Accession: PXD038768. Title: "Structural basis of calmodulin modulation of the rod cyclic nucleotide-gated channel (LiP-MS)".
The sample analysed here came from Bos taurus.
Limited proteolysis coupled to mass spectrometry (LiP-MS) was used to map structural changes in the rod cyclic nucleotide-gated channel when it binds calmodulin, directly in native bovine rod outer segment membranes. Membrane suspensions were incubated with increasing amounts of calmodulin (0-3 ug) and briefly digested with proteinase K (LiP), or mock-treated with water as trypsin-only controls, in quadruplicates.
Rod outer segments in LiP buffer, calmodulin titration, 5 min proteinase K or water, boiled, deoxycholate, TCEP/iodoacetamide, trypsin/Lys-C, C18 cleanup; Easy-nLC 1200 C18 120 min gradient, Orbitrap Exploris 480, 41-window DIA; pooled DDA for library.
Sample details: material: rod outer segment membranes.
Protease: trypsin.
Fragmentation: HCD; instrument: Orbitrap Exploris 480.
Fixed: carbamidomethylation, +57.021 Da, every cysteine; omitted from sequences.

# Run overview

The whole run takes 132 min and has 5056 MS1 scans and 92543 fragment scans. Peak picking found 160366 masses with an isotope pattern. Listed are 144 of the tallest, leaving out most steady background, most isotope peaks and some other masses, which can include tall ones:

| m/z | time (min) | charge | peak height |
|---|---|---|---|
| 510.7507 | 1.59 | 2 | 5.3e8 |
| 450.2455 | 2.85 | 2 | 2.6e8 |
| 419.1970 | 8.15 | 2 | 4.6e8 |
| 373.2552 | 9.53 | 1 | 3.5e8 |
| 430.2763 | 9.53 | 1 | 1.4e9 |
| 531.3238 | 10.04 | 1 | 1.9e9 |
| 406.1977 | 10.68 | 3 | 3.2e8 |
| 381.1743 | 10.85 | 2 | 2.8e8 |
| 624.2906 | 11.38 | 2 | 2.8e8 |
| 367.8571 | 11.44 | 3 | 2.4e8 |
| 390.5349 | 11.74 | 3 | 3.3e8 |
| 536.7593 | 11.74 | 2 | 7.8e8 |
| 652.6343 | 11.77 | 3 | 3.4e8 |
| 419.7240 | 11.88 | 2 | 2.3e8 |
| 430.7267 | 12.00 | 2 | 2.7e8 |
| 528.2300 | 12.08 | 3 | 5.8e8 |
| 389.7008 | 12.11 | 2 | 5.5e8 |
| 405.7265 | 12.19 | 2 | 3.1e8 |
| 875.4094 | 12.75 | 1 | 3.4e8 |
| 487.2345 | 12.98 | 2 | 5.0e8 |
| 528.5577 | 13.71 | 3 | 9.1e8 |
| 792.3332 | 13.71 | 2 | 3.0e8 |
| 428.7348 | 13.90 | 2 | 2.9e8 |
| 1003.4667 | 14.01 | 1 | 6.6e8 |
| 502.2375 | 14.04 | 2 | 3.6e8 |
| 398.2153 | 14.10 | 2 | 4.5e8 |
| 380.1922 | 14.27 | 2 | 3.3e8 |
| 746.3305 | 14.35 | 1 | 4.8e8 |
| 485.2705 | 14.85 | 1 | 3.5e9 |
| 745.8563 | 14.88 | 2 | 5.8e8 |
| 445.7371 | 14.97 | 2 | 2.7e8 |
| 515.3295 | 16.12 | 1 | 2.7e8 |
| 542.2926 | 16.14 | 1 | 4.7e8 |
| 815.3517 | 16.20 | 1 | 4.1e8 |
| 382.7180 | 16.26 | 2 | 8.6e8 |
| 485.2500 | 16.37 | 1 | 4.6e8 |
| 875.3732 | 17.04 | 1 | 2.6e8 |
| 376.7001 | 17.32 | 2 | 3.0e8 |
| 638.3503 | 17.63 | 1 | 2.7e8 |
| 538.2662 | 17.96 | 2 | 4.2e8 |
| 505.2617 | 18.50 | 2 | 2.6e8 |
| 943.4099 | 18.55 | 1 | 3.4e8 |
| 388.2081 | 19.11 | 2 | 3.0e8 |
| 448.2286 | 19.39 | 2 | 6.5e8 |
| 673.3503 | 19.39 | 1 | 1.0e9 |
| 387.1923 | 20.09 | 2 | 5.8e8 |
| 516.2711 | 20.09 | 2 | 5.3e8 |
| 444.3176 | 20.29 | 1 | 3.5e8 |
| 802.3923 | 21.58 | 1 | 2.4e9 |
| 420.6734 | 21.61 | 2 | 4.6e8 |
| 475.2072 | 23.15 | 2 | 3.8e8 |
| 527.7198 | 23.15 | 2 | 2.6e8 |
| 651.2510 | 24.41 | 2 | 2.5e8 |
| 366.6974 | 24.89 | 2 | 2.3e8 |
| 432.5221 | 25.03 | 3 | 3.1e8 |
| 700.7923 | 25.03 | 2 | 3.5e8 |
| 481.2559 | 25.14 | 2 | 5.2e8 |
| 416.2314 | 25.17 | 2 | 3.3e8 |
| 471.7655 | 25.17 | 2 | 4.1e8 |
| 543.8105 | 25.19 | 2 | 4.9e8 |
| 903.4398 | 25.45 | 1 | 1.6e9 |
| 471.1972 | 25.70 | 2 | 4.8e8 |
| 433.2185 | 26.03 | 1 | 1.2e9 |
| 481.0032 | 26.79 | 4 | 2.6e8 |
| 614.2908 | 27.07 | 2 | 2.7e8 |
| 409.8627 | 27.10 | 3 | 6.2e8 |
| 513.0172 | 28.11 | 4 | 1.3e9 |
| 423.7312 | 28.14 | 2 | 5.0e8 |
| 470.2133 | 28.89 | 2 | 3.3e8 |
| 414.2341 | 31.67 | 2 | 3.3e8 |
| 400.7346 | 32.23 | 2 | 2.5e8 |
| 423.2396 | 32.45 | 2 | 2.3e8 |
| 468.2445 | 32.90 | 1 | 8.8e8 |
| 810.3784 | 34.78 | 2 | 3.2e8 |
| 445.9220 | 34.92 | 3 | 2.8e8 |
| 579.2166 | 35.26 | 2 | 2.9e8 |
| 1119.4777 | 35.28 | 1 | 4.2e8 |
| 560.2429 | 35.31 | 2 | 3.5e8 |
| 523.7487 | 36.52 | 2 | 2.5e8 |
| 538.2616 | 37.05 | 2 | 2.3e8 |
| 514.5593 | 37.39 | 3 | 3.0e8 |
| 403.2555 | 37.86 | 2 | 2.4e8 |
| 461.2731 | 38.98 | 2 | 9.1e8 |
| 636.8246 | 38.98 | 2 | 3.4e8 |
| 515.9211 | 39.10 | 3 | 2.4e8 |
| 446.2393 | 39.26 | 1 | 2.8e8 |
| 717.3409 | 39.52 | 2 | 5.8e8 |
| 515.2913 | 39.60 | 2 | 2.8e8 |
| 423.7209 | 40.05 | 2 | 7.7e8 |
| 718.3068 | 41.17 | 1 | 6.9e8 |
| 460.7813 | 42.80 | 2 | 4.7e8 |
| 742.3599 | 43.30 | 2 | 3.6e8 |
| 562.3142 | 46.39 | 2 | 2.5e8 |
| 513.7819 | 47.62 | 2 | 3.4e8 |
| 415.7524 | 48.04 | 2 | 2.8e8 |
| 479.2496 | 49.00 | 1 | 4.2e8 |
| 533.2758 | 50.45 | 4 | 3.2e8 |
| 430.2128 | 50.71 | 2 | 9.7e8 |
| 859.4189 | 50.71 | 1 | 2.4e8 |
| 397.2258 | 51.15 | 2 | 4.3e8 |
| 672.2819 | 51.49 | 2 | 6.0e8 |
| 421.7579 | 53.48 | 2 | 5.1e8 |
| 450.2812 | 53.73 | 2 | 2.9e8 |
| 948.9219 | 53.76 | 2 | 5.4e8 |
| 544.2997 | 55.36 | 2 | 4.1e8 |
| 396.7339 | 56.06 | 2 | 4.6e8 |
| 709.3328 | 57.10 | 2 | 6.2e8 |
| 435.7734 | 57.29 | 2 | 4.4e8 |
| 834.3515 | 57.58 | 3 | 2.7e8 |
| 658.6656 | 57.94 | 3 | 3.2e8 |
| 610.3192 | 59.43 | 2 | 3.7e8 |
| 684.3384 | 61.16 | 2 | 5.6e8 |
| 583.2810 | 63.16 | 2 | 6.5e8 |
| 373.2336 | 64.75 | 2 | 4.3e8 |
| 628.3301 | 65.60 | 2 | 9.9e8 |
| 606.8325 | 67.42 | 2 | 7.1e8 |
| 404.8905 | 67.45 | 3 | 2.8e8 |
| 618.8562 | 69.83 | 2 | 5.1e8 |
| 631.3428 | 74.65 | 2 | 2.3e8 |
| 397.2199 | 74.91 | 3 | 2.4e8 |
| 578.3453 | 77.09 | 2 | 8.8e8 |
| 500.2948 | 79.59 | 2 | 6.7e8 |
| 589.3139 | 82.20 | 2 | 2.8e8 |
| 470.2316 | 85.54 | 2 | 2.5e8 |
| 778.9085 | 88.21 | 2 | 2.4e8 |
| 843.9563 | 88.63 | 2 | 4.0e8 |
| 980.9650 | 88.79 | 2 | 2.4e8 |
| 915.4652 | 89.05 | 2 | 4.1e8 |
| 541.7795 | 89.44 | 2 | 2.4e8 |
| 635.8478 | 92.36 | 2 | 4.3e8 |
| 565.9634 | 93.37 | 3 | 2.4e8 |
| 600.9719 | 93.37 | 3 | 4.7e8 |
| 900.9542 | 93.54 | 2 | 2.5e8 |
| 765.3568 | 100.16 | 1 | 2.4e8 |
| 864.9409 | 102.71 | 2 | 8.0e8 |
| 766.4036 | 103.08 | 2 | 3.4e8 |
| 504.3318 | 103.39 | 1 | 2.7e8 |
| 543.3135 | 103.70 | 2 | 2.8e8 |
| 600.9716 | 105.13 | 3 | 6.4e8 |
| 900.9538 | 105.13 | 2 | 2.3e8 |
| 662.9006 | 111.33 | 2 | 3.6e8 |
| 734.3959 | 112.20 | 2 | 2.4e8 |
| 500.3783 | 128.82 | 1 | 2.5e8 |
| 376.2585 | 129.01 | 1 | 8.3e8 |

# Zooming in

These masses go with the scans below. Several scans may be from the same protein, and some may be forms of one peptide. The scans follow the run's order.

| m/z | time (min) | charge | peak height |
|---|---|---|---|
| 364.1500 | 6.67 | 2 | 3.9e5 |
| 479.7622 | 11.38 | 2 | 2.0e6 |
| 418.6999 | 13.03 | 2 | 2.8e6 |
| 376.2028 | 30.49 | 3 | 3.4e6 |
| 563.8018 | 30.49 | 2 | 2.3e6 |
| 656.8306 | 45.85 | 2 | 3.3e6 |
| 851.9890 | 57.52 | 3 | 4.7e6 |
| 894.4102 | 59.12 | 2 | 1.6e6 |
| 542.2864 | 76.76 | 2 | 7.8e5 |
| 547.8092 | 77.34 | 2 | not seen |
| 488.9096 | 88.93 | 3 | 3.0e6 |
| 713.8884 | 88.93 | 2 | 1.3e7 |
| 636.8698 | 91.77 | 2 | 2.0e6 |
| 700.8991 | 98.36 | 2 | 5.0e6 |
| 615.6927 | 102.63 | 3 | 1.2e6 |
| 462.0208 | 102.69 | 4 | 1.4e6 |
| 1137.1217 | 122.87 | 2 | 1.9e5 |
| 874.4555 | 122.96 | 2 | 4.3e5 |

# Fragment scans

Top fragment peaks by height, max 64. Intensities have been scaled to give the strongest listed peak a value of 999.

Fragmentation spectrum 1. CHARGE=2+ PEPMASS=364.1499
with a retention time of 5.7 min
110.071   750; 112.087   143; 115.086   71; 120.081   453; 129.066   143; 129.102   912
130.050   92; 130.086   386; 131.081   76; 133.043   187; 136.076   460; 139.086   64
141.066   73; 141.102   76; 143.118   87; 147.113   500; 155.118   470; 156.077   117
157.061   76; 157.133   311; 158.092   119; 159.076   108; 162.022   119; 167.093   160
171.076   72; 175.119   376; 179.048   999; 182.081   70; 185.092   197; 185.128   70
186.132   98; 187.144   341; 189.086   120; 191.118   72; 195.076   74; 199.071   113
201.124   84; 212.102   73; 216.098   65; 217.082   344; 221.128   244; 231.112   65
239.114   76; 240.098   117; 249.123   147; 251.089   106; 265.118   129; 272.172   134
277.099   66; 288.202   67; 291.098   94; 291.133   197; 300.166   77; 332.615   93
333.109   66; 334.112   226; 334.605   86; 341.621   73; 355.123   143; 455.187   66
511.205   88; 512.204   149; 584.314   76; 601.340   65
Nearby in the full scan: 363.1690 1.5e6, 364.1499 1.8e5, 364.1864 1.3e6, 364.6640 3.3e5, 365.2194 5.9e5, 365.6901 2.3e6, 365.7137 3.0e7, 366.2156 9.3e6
Leading candidate: not identified

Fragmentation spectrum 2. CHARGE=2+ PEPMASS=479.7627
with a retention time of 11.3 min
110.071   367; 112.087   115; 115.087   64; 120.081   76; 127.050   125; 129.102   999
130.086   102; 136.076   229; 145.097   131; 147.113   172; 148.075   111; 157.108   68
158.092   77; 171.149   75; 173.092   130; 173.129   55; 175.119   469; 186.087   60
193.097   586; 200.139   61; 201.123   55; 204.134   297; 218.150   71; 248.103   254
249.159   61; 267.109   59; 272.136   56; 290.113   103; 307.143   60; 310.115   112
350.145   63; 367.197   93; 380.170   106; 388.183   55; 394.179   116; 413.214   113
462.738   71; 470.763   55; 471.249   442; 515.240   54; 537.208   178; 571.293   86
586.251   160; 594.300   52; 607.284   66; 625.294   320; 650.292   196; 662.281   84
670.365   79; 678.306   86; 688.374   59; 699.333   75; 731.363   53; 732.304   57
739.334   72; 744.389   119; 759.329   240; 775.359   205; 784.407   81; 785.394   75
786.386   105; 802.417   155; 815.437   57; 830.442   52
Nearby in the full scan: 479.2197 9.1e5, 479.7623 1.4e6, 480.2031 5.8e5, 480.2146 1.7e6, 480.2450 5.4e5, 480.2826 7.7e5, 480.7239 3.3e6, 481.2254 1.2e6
Leading candidate: RNNSVVNR, probability 98%
Source protein: Bifunctional purine biosynthesis protein ATIC (ATIC, Q0VCK0)
Ions assigned:
175.119 → y1
688.374 → y6
802.417 → y7
571.293 → b5
670.365 → b6
784.407 → b7
157.108 → y1-H2O
158.092 → y1-NH3
272.136 → y2-NH3
785.394 → y7-NH3
470.763 → p-H2O 2+
471.249 → p-NH3 2+
112.087 → immonium R-NH3

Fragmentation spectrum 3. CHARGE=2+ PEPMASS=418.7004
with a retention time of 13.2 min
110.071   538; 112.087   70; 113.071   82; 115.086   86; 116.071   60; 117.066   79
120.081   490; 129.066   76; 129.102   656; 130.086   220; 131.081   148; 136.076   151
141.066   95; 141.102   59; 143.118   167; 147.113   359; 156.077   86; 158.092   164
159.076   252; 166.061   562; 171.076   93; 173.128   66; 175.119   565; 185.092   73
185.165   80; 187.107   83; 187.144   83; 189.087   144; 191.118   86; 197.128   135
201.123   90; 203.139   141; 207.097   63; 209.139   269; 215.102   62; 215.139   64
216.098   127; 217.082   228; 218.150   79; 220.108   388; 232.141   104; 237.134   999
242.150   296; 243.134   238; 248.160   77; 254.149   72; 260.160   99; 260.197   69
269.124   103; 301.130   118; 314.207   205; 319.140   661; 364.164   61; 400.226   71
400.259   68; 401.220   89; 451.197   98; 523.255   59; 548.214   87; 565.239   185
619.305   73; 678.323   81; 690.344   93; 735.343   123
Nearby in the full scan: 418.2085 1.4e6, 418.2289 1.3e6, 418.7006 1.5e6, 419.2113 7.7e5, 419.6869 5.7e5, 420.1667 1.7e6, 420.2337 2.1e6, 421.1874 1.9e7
Leading candidate: TGLNSGCK, probability 99%
Source protein: Glutathione S-transferase 3, mitochondrial (MGST3, Q3T100)
Ions assigned:
147.113 → y1
364.164 → y3
451.197 → y4
565.239 → y5
678.323 → y6
735.343 → y7
159.076 → b2
129.102 → y1-H2O
130.086 → y1-NH3
548.214 → y5-NH3
141.066 → b2-H2O
254.149 → b3-H2O
131.081 → a2

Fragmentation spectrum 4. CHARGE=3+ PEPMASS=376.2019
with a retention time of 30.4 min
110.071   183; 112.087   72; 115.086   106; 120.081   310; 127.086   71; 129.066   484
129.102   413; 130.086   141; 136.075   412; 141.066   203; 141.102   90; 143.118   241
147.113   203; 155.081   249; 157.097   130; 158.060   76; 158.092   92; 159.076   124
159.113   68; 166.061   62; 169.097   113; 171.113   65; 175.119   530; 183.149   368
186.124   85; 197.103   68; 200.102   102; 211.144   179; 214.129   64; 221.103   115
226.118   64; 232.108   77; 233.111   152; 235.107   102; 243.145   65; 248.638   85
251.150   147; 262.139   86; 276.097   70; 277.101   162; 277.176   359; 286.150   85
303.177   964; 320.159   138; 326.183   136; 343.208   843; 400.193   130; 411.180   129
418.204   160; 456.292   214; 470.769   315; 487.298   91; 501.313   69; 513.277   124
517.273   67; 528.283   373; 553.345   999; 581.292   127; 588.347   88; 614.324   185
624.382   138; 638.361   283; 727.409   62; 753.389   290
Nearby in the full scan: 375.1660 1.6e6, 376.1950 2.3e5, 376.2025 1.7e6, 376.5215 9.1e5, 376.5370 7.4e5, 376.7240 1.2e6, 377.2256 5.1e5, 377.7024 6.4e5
Leading candidate: ADGRLPVDQR, probability 99%
Source protein: Mitochondrial 2-oxoglutarate/malate carrier protein (SLC25A11, P22292)
Ions assigned:
175.119 → y1
303.177 → y2
418.204 → y3
517.273 → y4
614.324 → y5
727.409 → y6
470.769 → y8 2+
528.283 → y9 2+
400.193 → b4
513.277 → b5
158.092 → y1-NH3
286.150 → y2-NH3
159.076 → a2
112.087 → immonium R-NH3

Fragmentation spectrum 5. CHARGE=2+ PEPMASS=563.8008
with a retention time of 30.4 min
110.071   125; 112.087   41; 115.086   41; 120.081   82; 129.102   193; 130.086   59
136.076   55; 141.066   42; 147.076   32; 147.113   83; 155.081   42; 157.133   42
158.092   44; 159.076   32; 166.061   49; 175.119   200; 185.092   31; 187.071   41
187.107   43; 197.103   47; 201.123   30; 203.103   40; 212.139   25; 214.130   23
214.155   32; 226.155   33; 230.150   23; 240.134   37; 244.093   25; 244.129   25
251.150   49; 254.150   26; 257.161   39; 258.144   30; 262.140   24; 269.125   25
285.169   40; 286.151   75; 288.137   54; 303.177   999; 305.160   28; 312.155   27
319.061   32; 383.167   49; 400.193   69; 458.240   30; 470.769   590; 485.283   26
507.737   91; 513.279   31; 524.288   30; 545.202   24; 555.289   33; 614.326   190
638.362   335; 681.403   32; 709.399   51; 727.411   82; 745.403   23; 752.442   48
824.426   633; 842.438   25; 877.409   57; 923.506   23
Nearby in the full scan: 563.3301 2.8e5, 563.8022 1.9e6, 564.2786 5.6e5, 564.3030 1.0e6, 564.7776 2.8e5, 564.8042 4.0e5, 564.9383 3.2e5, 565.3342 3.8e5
The same neutral mass as scan 4, in a different charge state and at about the same time. Recurring here: that scan's b4, b5, y1, y2, y5, y6 and y8 2+.
Leading candidate: ADGRLPVDQR, probability 99%
Source protein: Mitochondrial 2-oxoglutarate/malate carrier protein (SLC25A11, P22292)
Ions assigned:
175.119 → y1
303.177 → y2
614.326 → y5
727.411 → y6
470.769 → y8 2+
187.071 → b2
244.093 → b3
400.193 → b4
513.279 → b5
709.399 → b7
824.426 → b8
158.092 → y1-NH3
285.169 → y2-H2O
286.151 → y2-NH3
923.506 → y8-NH3
383.167 → b4-NH3
159.076 → a2
485.283 → a5
681.403 → a7
555.289 → p-NH3 2+
214.130 → GR internal
312.155 → PVD internal
112.087 → immonium R-NH3

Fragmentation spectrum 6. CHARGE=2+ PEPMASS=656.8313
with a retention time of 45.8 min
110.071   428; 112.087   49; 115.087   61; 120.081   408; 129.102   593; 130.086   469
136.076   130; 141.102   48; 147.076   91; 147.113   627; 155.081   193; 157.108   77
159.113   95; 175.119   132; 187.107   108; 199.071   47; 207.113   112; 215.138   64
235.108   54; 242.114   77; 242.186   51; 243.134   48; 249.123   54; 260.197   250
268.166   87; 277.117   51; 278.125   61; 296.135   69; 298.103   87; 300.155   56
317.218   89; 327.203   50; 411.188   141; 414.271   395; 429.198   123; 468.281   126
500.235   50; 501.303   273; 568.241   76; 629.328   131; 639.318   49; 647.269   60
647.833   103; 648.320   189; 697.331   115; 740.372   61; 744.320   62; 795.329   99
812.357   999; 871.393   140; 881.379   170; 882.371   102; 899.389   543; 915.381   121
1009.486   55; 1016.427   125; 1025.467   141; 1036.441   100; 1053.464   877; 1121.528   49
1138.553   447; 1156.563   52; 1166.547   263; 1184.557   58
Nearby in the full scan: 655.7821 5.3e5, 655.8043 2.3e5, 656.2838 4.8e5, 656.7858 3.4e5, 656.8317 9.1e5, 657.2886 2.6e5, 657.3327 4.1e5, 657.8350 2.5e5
Leading candidate: RFYTEDSPGLK, probability 99%
Source protein: SEC61 translocon subunit beta (SEC61B, A0ABI0NPR5)
Ions assigned:
147.113 → y1
260.197 → y2
317.218 → y3
414.271 → y4
501.303 → y5
1009.486 → y9
697.331 → b5
812.357 → b6
899.389 → b7
1053.464 → b9
1166.547 → b10
129.102 → y1-H2O
130.086 → y1-NH3
242.186 → y2-H2O
300.155 → y6-NH3 2+
795.329 → b6-NH3
881.379 → b7-H2O
882.371 → b7-NH3
1036.441 → b9-NH3
871.393 → a7
1025.467 → a9
1138.553 → a10
648.320 → p-NH3 2+
155.081 → PG internal
242.114 → SPG internal
268.166 → PGL internal
112.087 → immonium R-NH3
120.081 → immonium F
136.076 → immonium Y

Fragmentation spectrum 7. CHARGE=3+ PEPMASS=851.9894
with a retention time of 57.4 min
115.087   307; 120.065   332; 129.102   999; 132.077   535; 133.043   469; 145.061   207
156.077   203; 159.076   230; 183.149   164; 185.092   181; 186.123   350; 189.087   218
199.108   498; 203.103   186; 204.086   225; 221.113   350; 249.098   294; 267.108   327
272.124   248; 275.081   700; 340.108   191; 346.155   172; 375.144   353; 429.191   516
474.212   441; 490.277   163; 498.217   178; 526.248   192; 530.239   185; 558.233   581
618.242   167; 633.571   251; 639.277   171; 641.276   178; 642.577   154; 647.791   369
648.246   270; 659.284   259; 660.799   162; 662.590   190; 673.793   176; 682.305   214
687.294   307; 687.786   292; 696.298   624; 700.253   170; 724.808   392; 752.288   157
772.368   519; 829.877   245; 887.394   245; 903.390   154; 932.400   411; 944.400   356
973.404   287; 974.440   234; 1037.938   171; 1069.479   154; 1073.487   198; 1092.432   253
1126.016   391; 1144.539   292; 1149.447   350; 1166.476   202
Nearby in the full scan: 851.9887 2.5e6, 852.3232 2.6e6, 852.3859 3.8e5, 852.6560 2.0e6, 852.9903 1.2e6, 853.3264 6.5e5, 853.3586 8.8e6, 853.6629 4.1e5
Leading candidate: unassigned

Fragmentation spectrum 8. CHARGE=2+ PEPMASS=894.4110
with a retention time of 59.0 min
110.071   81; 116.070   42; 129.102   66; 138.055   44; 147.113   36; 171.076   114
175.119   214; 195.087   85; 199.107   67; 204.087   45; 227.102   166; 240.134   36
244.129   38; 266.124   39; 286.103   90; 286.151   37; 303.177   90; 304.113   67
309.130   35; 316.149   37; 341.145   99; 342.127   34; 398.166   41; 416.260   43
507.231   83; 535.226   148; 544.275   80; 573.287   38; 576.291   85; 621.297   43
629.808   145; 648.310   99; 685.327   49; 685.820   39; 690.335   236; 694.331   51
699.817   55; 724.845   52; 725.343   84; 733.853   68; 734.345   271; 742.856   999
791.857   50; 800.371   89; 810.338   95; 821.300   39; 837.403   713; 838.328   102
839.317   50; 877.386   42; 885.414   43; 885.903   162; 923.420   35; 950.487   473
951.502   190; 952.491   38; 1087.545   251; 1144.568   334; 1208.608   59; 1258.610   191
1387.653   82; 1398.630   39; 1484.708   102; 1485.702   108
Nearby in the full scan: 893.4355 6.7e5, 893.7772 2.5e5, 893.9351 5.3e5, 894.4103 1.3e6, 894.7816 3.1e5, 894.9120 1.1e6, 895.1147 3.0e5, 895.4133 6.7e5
Leading candidate: STDPENGHIFNCIQR, probability 99%
Source protein: Glutathione S-transferase 3, mitochondrial (MGST3, Q3T100)
Ions assigned:
175.119 → y1
303.177 → y2
416.260 → y3
576.291 → y4
690.335 → y5
837.403 → y6
950.487 → y7
1087.545 → y8
544.275 → y8 2+
1144.568 → y9
1258.610 → y10
629.808 → y10 2+
1387.653 → y11
694.331 → y11 2+
1484.708 → y12
742.856 → y12 2+
800.371 → y13 2+
304.113 → b3
838.328 → b8
286.151 → y2-NH3
621.297 → y10-NH3 2+
685.327 → y11-H2O 2+
685.820 → y11-NH3 2+
733.853 → y12-H2O 2+
734.345 → y12-NH3 2+
791.857 → y13-NH3 2+
171.076 → b2-H2O
286.103 → b3-H2O
821.300 → b8-NH3
810.338 → a8
885.903 → p-NH3 2+
195.087 → GH internal
199.107 → PE-CO internal
227.102 → PE internal
309.130 → NGH internal
341.145 → PEN internal
342.127 → DPE internal
398.166 → PENG internal
535.226 → PENGH internal
648.310 → PENGHI internal
110.071 → immonium H
1485.702 → y12 isotope

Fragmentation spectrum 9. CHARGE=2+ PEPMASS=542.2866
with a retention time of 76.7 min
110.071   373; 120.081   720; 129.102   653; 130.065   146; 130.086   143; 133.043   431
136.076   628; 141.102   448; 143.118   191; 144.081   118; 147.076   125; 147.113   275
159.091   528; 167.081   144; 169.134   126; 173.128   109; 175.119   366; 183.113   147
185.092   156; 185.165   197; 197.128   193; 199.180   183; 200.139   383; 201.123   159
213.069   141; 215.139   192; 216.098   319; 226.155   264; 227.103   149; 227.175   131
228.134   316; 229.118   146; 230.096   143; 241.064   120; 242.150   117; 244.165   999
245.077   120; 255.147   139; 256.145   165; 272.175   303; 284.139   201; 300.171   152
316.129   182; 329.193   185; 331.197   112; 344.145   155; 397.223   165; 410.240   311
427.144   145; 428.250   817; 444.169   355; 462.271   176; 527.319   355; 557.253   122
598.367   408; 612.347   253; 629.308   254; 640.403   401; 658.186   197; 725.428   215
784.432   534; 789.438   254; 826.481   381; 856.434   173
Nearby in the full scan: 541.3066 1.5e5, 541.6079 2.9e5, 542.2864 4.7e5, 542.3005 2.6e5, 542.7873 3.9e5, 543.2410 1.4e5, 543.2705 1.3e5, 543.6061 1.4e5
Leading candidate: CPWLVPSPK, probability 99%
Source protein: Inactive hydroxysteroid dehydrogenase-like protein 1 (HSDL1, A5PJF6)
Ions assigned:
147.113 → y1
244.165 → y2
331.197 → y3
428.250 → y4
527.319 → y5
640.403 → y6
826.481 → y7
462.271 → y8 2+
444.169 → b3
557.253 → b4
129.102 → y1-H2O
130.086 → y1-NH3
226.155 → y2-H2O
410.240 → y4-H2O
133.043 → a1
230.096 → a2
397.223 → PWL internal
159.091 → immonium W

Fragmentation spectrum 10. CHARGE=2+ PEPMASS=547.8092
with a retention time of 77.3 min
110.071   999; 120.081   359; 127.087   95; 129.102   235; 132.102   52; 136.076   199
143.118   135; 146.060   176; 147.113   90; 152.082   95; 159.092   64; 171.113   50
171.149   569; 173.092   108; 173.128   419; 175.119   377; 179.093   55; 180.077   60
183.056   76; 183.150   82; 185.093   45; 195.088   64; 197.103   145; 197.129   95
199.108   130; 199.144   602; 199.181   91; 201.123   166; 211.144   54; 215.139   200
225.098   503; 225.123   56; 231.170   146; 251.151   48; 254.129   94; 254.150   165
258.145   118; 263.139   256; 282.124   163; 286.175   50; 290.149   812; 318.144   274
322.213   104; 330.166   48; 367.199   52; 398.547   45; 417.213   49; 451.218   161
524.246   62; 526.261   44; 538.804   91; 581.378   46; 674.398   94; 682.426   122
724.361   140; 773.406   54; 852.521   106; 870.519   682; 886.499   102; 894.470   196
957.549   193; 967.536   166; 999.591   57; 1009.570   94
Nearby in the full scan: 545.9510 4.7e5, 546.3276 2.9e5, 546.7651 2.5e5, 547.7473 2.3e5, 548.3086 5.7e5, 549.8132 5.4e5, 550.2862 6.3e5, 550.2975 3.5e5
Leading candidate: HSPVSWLIR, probability 98%
Source protein: N-acylethanolamine-hydrolyzing acid amidase (NAAA, A0AAA9TFI7)
Ions assigned:
175.119 → y1
674.398 → y5
870.519 → y7
957.549 → y8
225.098 → b2
197.103 → a2
538.804 → p-H2O 2+
110.071 → immonium H
159.092 → immonium W

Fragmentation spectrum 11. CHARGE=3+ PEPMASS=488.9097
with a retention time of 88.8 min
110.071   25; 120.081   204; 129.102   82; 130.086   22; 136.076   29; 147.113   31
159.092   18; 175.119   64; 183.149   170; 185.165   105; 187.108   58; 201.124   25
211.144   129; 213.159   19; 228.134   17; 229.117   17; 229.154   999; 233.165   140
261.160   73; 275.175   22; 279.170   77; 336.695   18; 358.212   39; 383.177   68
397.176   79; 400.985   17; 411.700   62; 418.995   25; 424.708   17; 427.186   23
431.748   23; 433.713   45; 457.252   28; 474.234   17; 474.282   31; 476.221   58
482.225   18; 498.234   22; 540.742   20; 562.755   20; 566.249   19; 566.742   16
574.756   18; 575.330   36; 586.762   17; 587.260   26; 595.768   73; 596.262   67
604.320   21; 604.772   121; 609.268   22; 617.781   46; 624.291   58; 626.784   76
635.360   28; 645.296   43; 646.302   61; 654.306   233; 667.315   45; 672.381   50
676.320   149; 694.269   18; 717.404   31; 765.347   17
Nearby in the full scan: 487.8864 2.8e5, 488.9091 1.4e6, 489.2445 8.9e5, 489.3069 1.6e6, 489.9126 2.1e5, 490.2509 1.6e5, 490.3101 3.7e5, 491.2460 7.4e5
Leading candidate: IVQEEGVPTLWR with a calcium ion in place of two protons (+37.947 Da); the site is not settled, probability 90%
Source protein: Mitochondrial 2-oxoglutarate/malate carrier protein (SLC25A11, P22292)
Ions assigned:
175.119 → y1
474.282 → y3
575.330 → y4
672.381 → y5
336.695 → y5 2+
498.234 → y8 2+
562.755 → y9 2+
626.784 → y10 2+
676.320 → y11 2+
213.159 → b2
694.269 → b6
457.252 → y3-NH3
617.781 → y10-H2O 2+
667.315 → y11-H2O 2+
185.165 → a2
159.092 → immonium W

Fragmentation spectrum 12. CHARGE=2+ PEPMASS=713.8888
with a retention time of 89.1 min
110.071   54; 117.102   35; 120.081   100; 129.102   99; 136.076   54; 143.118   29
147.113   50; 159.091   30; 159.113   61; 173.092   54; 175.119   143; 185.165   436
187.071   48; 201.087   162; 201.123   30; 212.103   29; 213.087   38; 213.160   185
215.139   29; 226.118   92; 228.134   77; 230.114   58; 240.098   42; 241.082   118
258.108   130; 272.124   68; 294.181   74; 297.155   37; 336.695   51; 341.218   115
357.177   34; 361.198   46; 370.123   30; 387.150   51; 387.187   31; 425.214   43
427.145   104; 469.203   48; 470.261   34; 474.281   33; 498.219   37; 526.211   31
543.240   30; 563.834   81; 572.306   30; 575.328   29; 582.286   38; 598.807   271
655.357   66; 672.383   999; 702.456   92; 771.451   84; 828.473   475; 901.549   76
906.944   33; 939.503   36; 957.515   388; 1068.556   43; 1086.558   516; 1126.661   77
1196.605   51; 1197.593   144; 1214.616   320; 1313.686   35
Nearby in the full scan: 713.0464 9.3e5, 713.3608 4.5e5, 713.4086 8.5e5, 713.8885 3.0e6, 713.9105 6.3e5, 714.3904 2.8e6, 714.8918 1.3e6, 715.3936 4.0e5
Against scan 11, this peptide measures about 37.94 Da lighter. Shared peaks include scan 11's b2, y1, y3, y4 and y5.
Leading candidate: IVQEEGVPTLWR, probability 99%
Source protein: Mitochondrial 2-oxoglutarate/malate carrier protein (SLC25A11, P22292)
Ions assigned:
175.119 → y1
361.198 → y2
474.281 → y3
575.328 → y4
672.383 → y5
771.451 → y6
828.473 → y7
957.515 → y8
1086.558 → y9
1214.616 → y10
1313.686 → y11
213.160 → b2
341.218 → b3
470.261 → b4
655.357 → y5-NH3
939.503 → y8-H2O
1068.556 → y9-H2O
1196.605 → y10-H2O
1197.593 → y10-NH3
598.807 → y10-H2O 2+
185.165 → a2
187.071 → EG internal
215.139 → TL internal
228.134 → VQ internal
230.114 → QE-CO internal
240.098 → QE-H2O internal
258.108 → QE internal
357.177 → VQE internal
387.150 → QEE internal
159.091 → immonium W

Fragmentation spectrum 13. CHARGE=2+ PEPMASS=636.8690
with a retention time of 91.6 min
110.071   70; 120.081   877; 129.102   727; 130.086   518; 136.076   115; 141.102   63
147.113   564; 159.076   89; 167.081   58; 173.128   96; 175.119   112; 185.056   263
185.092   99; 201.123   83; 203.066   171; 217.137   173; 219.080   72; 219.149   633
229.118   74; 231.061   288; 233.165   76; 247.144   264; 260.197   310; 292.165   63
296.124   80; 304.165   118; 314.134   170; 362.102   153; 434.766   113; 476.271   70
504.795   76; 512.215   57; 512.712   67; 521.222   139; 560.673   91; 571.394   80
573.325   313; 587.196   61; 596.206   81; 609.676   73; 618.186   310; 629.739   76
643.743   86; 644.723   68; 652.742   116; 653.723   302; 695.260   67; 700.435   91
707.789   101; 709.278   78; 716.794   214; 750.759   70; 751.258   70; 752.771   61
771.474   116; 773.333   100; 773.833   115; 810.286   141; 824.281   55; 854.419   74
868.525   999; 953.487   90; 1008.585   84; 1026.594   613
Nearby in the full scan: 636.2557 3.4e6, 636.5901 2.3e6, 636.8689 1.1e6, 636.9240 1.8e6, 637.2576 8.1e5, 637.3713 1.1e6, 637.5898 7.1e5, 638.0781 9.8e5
Leading candidate: FVGTPAEVALIR, probability 99%
Source protein: Mitochondrial 2-oxoglutarate/malate carrier protein (SLC25A11, P22292)
Ions assigned:
175.119 → y1
571.394 → y5
700.435 → y6
771.474 → y7
868.525 → y8
434.766 → y8 2+
1026.594 → y10
247.144 → b2
304.165 → b3
1008.585 → y10-H2O
504.795 → y10-H2O 2+
219.149 → a2
120.081 → immonium F

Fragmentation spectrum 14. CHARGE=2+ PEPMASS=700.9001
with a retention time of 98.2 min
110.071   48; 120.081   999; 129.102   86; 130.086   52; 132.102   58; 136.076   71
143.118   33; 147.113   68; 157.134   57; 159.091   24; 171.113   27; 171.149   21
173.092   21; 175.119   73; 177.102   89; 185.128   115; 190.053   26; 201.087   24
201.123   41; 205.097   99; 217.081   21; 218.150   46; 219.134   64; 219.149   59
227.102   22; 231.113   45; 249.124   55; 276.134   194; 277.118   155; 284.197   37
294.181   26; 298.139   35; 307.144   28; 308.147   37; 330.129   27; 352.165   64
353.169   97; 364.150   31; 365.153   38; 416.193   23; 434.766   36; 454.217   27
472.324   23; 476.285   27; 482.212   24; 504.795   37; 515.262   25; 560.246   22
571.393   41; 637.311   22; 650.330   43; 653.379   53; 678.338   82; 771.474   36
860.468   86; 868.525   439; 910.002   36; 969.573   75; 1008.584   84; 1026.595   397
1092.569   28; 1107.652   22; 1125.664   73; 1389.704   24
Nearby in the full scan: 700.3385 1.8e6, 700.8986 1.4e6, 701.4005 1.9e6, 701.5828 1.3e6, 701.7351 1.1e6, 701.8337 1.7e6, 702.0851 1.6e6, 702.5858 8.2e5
Compared with scan 13, the neutral mass is about 128.06 Da heavier. Recurring here: scan 13's y1, y5, y7, y8, y8 2+ and y10.
Leading candidate: GAFVGTPAEVALIR, probability 99%
Source protein: Mitochondrial 2-oxoglutarate/malate carrier protein (SLC25A11, P22292)
Ions assigned:
175.119 → y1
472.324 → y4
571.393 → y5
771.474 → y7
868.525 → y8
434.766 → y8 2+
969.573 → y9
1026.595 → y10
1125.664 → y11
276.134 → b3
476.285 → y9-H2O 2+
1008.584 → y10-H2O
504.795 → y10-H2O 2+
1107.652 → y11-H2O
515.262 → b6-H2O
143.118 → VA-CO internal
157.134 → AL-CO internal
171.113 → VA internal
173.092 → AE-CO internal
185.128 → AL internal
201.087 → AE internal
284.197 → VAL internal
298.139 → PAE internal
120.081 → immonium F

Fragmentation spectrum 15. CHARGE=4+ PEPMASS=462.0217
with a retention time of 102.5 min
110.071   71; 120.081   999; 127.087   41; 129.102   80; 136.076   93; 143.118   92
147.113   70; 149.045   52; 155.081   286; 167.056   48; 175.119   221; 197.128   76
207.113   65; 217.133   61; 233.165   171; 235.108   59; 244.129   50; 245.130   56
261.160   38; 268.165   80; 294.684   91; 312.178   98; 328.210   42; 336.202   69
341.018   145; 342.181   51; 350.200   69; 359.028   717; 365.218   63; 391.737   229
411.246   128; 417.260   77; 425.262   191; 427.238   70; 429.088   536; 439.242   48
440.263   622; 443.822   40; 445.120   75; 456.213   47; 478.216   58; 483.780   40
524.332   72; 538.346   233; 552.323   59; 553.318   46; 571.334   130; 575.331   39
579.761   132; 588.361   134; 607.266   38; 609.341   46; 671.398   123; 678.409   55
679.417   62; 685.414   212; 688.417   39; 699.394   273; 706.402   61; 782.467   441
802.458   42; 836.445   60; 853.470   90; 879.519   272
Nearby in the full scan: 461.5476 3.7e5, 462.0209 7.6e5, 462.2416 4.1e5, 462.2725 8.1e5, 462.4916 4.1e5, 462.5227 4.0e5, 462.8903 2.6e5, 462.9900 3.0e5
Leading candidate: FLRPGQPGLPPFLLHR, probability 99%
Source protein: Putative hydrolase DDAH2 (DDAH2, Q3SX44)
Ions assigned:
175.119 → y1
312.178 → y2
425.262 → y3
538.346 → y4
685.414 → y5
782.467 → y6
391.737 → y6 2+
879.519 → y7
440.263 → y7 2+
261.160 → b2
417.260 → b3
571.334 → b5
699.394 → b6
350.200 → b6 2+
853.470 → b8
427.238 → b8 2+
483.780 → b9 2+
706.402 → y13-NH3 2+
836.445 → b8-NH3
233.165 → a2
671.398 → a6
127.087 → PG-CO internal
155.081 → PG internal
217.133 → PF-CO internal
245.130 → PF internal
268.165 → PGL internal
342.181 → PPF internal
365.218 → PGLP internal
439.242 → RPGQ internal
609.341 → PGLPPF internal
110.071 → immonium H
120.081 → immonium F

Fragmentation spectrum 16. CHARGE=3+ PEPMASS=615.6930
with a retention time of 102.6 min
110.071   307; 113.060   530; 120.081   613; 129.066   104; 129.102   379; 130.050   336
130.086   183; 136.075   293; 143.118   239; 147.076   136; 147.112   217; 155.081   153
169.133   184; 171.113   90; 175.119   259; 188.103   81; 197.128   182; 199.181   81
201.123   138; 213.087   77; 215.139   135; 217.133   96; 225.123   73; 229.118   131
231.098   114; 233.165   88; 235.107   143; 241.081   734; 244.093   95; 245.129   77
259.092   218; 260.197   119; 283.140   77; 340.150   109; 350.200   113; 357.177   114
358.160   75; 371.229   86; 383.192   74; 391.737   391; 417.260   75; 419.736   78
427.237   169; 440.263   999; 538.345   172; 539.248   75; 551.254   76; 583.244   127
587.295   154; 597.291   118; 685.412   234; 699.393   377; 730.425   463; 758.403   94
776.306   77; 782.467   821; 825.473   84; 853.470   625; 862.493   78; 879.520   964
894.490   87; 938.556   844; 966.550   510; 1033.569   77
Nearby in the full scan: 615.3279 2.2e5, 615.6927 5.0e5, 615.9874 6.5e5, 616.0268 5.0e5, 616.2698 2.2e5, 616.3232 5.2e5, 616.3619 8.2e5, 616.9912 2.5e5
The same neutral mass as scan 15, at another charge and at about the same time. Recurring here: that scan's b8 2+, y1, y4, y5, y6, y6 2+, y7 and y7 2+.
Leading candidate: FLRPGQPGLPPFLLHR, probability 99%
Source protein: Putative hydrolase DDAH2 (DDAH2, Q3SX44)
Ions assigned:
175.119 → y1
538.345 → y4
685.412 → y5
782.467 → y6
391.737 → y6 2+
879.520 → y7
440.263 → y7 2+
417.260 → b3
699.393 → b6
350.200 → b6 2+
853.470 → b8
427.237 → b8 2+
966.550 → b9
862.493 → y7-NH3
233.165 → a2
825.473 → a8
938.556 → a9
143.118 → GL-CO internal
155.081 → PG internal
171.113 → GL internal
217.133 → PF-CO internal
245.129 → PF internal
283.140 → PGQ internal
110.071 → immonium H
120.081 → immonium F

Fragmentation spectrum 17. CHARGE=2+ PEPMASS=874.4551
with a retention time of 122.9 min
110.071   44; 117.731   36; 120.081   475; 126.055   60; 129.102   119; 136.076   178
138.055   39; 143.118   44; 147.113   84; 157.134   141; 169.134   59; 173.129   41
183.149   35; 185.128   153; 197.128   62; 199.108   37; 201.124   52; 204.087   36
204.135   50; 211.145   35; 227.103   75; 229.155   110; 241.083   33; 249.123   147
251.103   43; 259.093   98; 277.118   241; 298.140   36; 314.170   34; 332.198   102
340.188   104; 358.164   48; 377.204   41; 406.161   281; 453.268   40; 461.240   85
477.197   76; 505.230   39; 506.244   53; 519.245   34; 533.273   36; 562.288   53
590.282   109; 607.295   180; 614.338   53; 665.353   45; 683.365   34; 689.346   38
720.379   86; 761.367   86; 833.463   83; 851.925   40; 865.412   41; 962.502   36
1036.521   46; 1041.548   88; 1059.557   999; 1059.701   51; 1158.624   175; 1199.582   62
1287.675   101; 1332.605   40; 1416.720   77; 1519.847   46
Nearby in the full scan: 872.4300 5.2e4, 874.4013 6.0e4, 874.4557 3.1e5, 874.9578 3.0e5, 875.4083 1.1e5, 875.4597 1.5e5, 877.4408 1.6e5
Leading candidate: ALFEEVPELLTETEK, probability 99%
Source protein: Bifunctional purine biosynthesis protein ATIC (ATIC, Q0VCK0)
Ions assigned:
147.113 → y1
377.204 → y3
506.244 → y4
607.295 → y5
720.379 → y6
833.463 → y7
962.502 → y8
1059.557 → y9
1158.624 → y10
1287.675 → y11
1416.720 → y12
185.128 → b2
332.198 → b3
461.240 → b4
590.282 → b5
689.346 → b6
129.102 → y1-H2O
1041.548 → y9-H2O
157.134 → a2
562.288 → a5
169.134 → VP-CO internal
197.128 → VP internal
199.108 → PE-CO internal
227.103 → PE internal
241.083 → EE-H2O internal
249.123 → FE-CO internal
259.093 → EE internal
277.118 → FE internal
340.188 → PEL internal
358.164 → EEV internal
406.161 → FEE internal
453.268 → PELL internal
505.230 → FEEV internal
519.245 → LFEE internal
683.365 → PELLTE internal
120.081 → immonium F

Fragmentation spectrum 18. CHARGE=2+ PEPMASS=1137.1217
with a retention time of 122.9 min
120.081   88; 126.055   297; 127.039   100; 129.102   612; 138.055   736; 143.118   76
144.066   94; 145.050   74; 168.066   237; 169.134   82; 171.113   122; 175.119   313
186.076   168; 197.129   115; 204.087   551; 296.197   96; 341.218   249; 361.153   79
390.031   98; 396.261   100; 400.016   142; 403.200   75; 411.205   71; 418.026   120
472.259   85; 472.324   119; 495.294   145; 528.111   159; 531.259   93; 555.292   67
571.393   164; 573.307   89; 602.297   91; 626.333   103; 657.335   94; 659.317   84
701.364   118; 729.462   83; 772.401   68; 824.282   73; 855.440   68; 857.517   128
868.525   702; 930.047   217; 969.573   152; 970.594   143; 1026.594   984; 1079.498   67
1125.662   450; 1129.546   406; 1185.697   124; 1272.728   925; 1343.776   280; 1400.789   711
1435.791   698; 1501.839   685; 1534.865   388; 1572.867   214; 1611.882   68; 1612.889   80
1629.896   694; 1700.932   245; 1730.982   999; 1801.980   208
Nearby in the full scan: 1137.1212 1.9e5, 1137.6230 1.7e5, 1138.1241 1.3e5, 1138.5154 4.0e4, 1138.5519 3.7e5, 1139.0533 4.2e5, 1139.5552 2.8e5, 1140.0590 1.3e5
Relative to scan 14, the neutral mass is about 872.44 Da heavier. Shared peaks include that scan's y1, y4, y5, y8, y9, y10 and y11.
Leading candidate: AVIGMTAGATGAFVGTPAEVALIR, probability 99%
Source protein: Mitochondrial 2-oxoglutarate/malate carrier protein (SLC25A11, P22292)
Ions assigned:
175.119 → y1
472.324 → y4
571.393 → y5
868.525 → y8
969.573 → y9
1026.594 → y10
1125.662 → y11
1272.728 → y12
1343.776 → y13
1400.789 → y14
1501.839 → y15
1572.867 → y16
1629.896 → y17
1700.932 → y18
1801.980 → y19
171.113 → b2
341.218 → b4
472.259 → b5
573.307 → b6
701.364 → b8
772.401 → b9
1611.882 → y17-H2O
555.292 → b6-H2O
626.333 → b7-H2O
855.440 → b10-H2O
143.118 → a2
361.153 → GMTA internal
403.200 → IGMT internal
120.081 → immonium F
1612.889 → y17-H2O isotope

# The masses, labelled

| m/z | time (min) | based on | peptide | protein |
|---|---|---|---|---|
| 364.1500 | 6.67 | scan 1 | unknown | - |
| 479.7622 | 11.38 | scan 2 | RNNSVVNR | ATIC |
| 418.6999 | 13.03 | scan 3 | TGLNSGCK | MGST3 |
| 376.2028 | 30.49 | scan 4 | ADGRLPVDQR | SLC25A11 |
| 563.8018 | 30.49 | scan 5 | ADGRLPVDQR | SLC25A11 |
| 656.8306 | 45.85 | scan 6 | RFYTEDSPGLK | SEC61B |
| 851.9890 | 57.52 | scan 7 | unknown | - |
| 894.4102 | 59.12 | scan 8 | STDPENGHIFNCIQR | MGST3 |
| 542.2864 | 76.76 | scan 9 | CPWLVPSPK | HSDL1 |
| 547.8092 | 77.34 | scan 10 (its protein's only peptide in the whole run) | HSPVSWLIR | NAAA (rests on one peptide) |
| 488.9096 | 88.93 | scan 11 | IVQEEGVPTLWR and a calcium ion in place of two protons (+37.947 Da), position not fixed by the fragments | SLC25A11 |
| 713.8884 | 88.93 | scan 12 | IVQEEGVPTLWR | SLC25A11 |
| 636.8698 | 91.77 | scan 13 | FVGTPAEVALIR | SLC25A11 |
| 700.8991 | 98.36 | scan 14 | GAFVGTPAEVALIR | SLC25A11 |
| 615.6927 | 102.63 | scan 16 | FLRPGQPGLPPFLLHR | DDAH2 |
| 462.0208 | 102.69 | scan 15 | FLRPGQPGLPPFLLHR | DDAH2 |
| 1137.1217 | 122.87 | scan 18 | AVIGMTAGATGAFVGTPAEVALIR | SLC25A11 |
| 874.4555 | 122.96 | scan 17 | ALFEEVPELLTETEK | ATIC |

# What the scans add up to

- Scans 2 and 17: 2 peptides of Bifunctional purine biosynthesis protein ATIC (ATIC, Q0VCK0). These scans cover residues 390-397 and 510-524 of its 592 residues.
- Scans 3 and 8: 2 peptides of Glutathione S-transferase 3, mitochondrial (MGST3, Q3T100). These scans cover residues 45-59 and 142-149 of its 152 residues.
- Scans 4, 5, 11, 12, 13, 14 and 18: 5 peptides of Mitochondrial 2-oxoglutarate/malate carrier protein (SLC25A11, P22292). These scans cover residues 123-146, 149-158 and 171-182 of its 314 residues.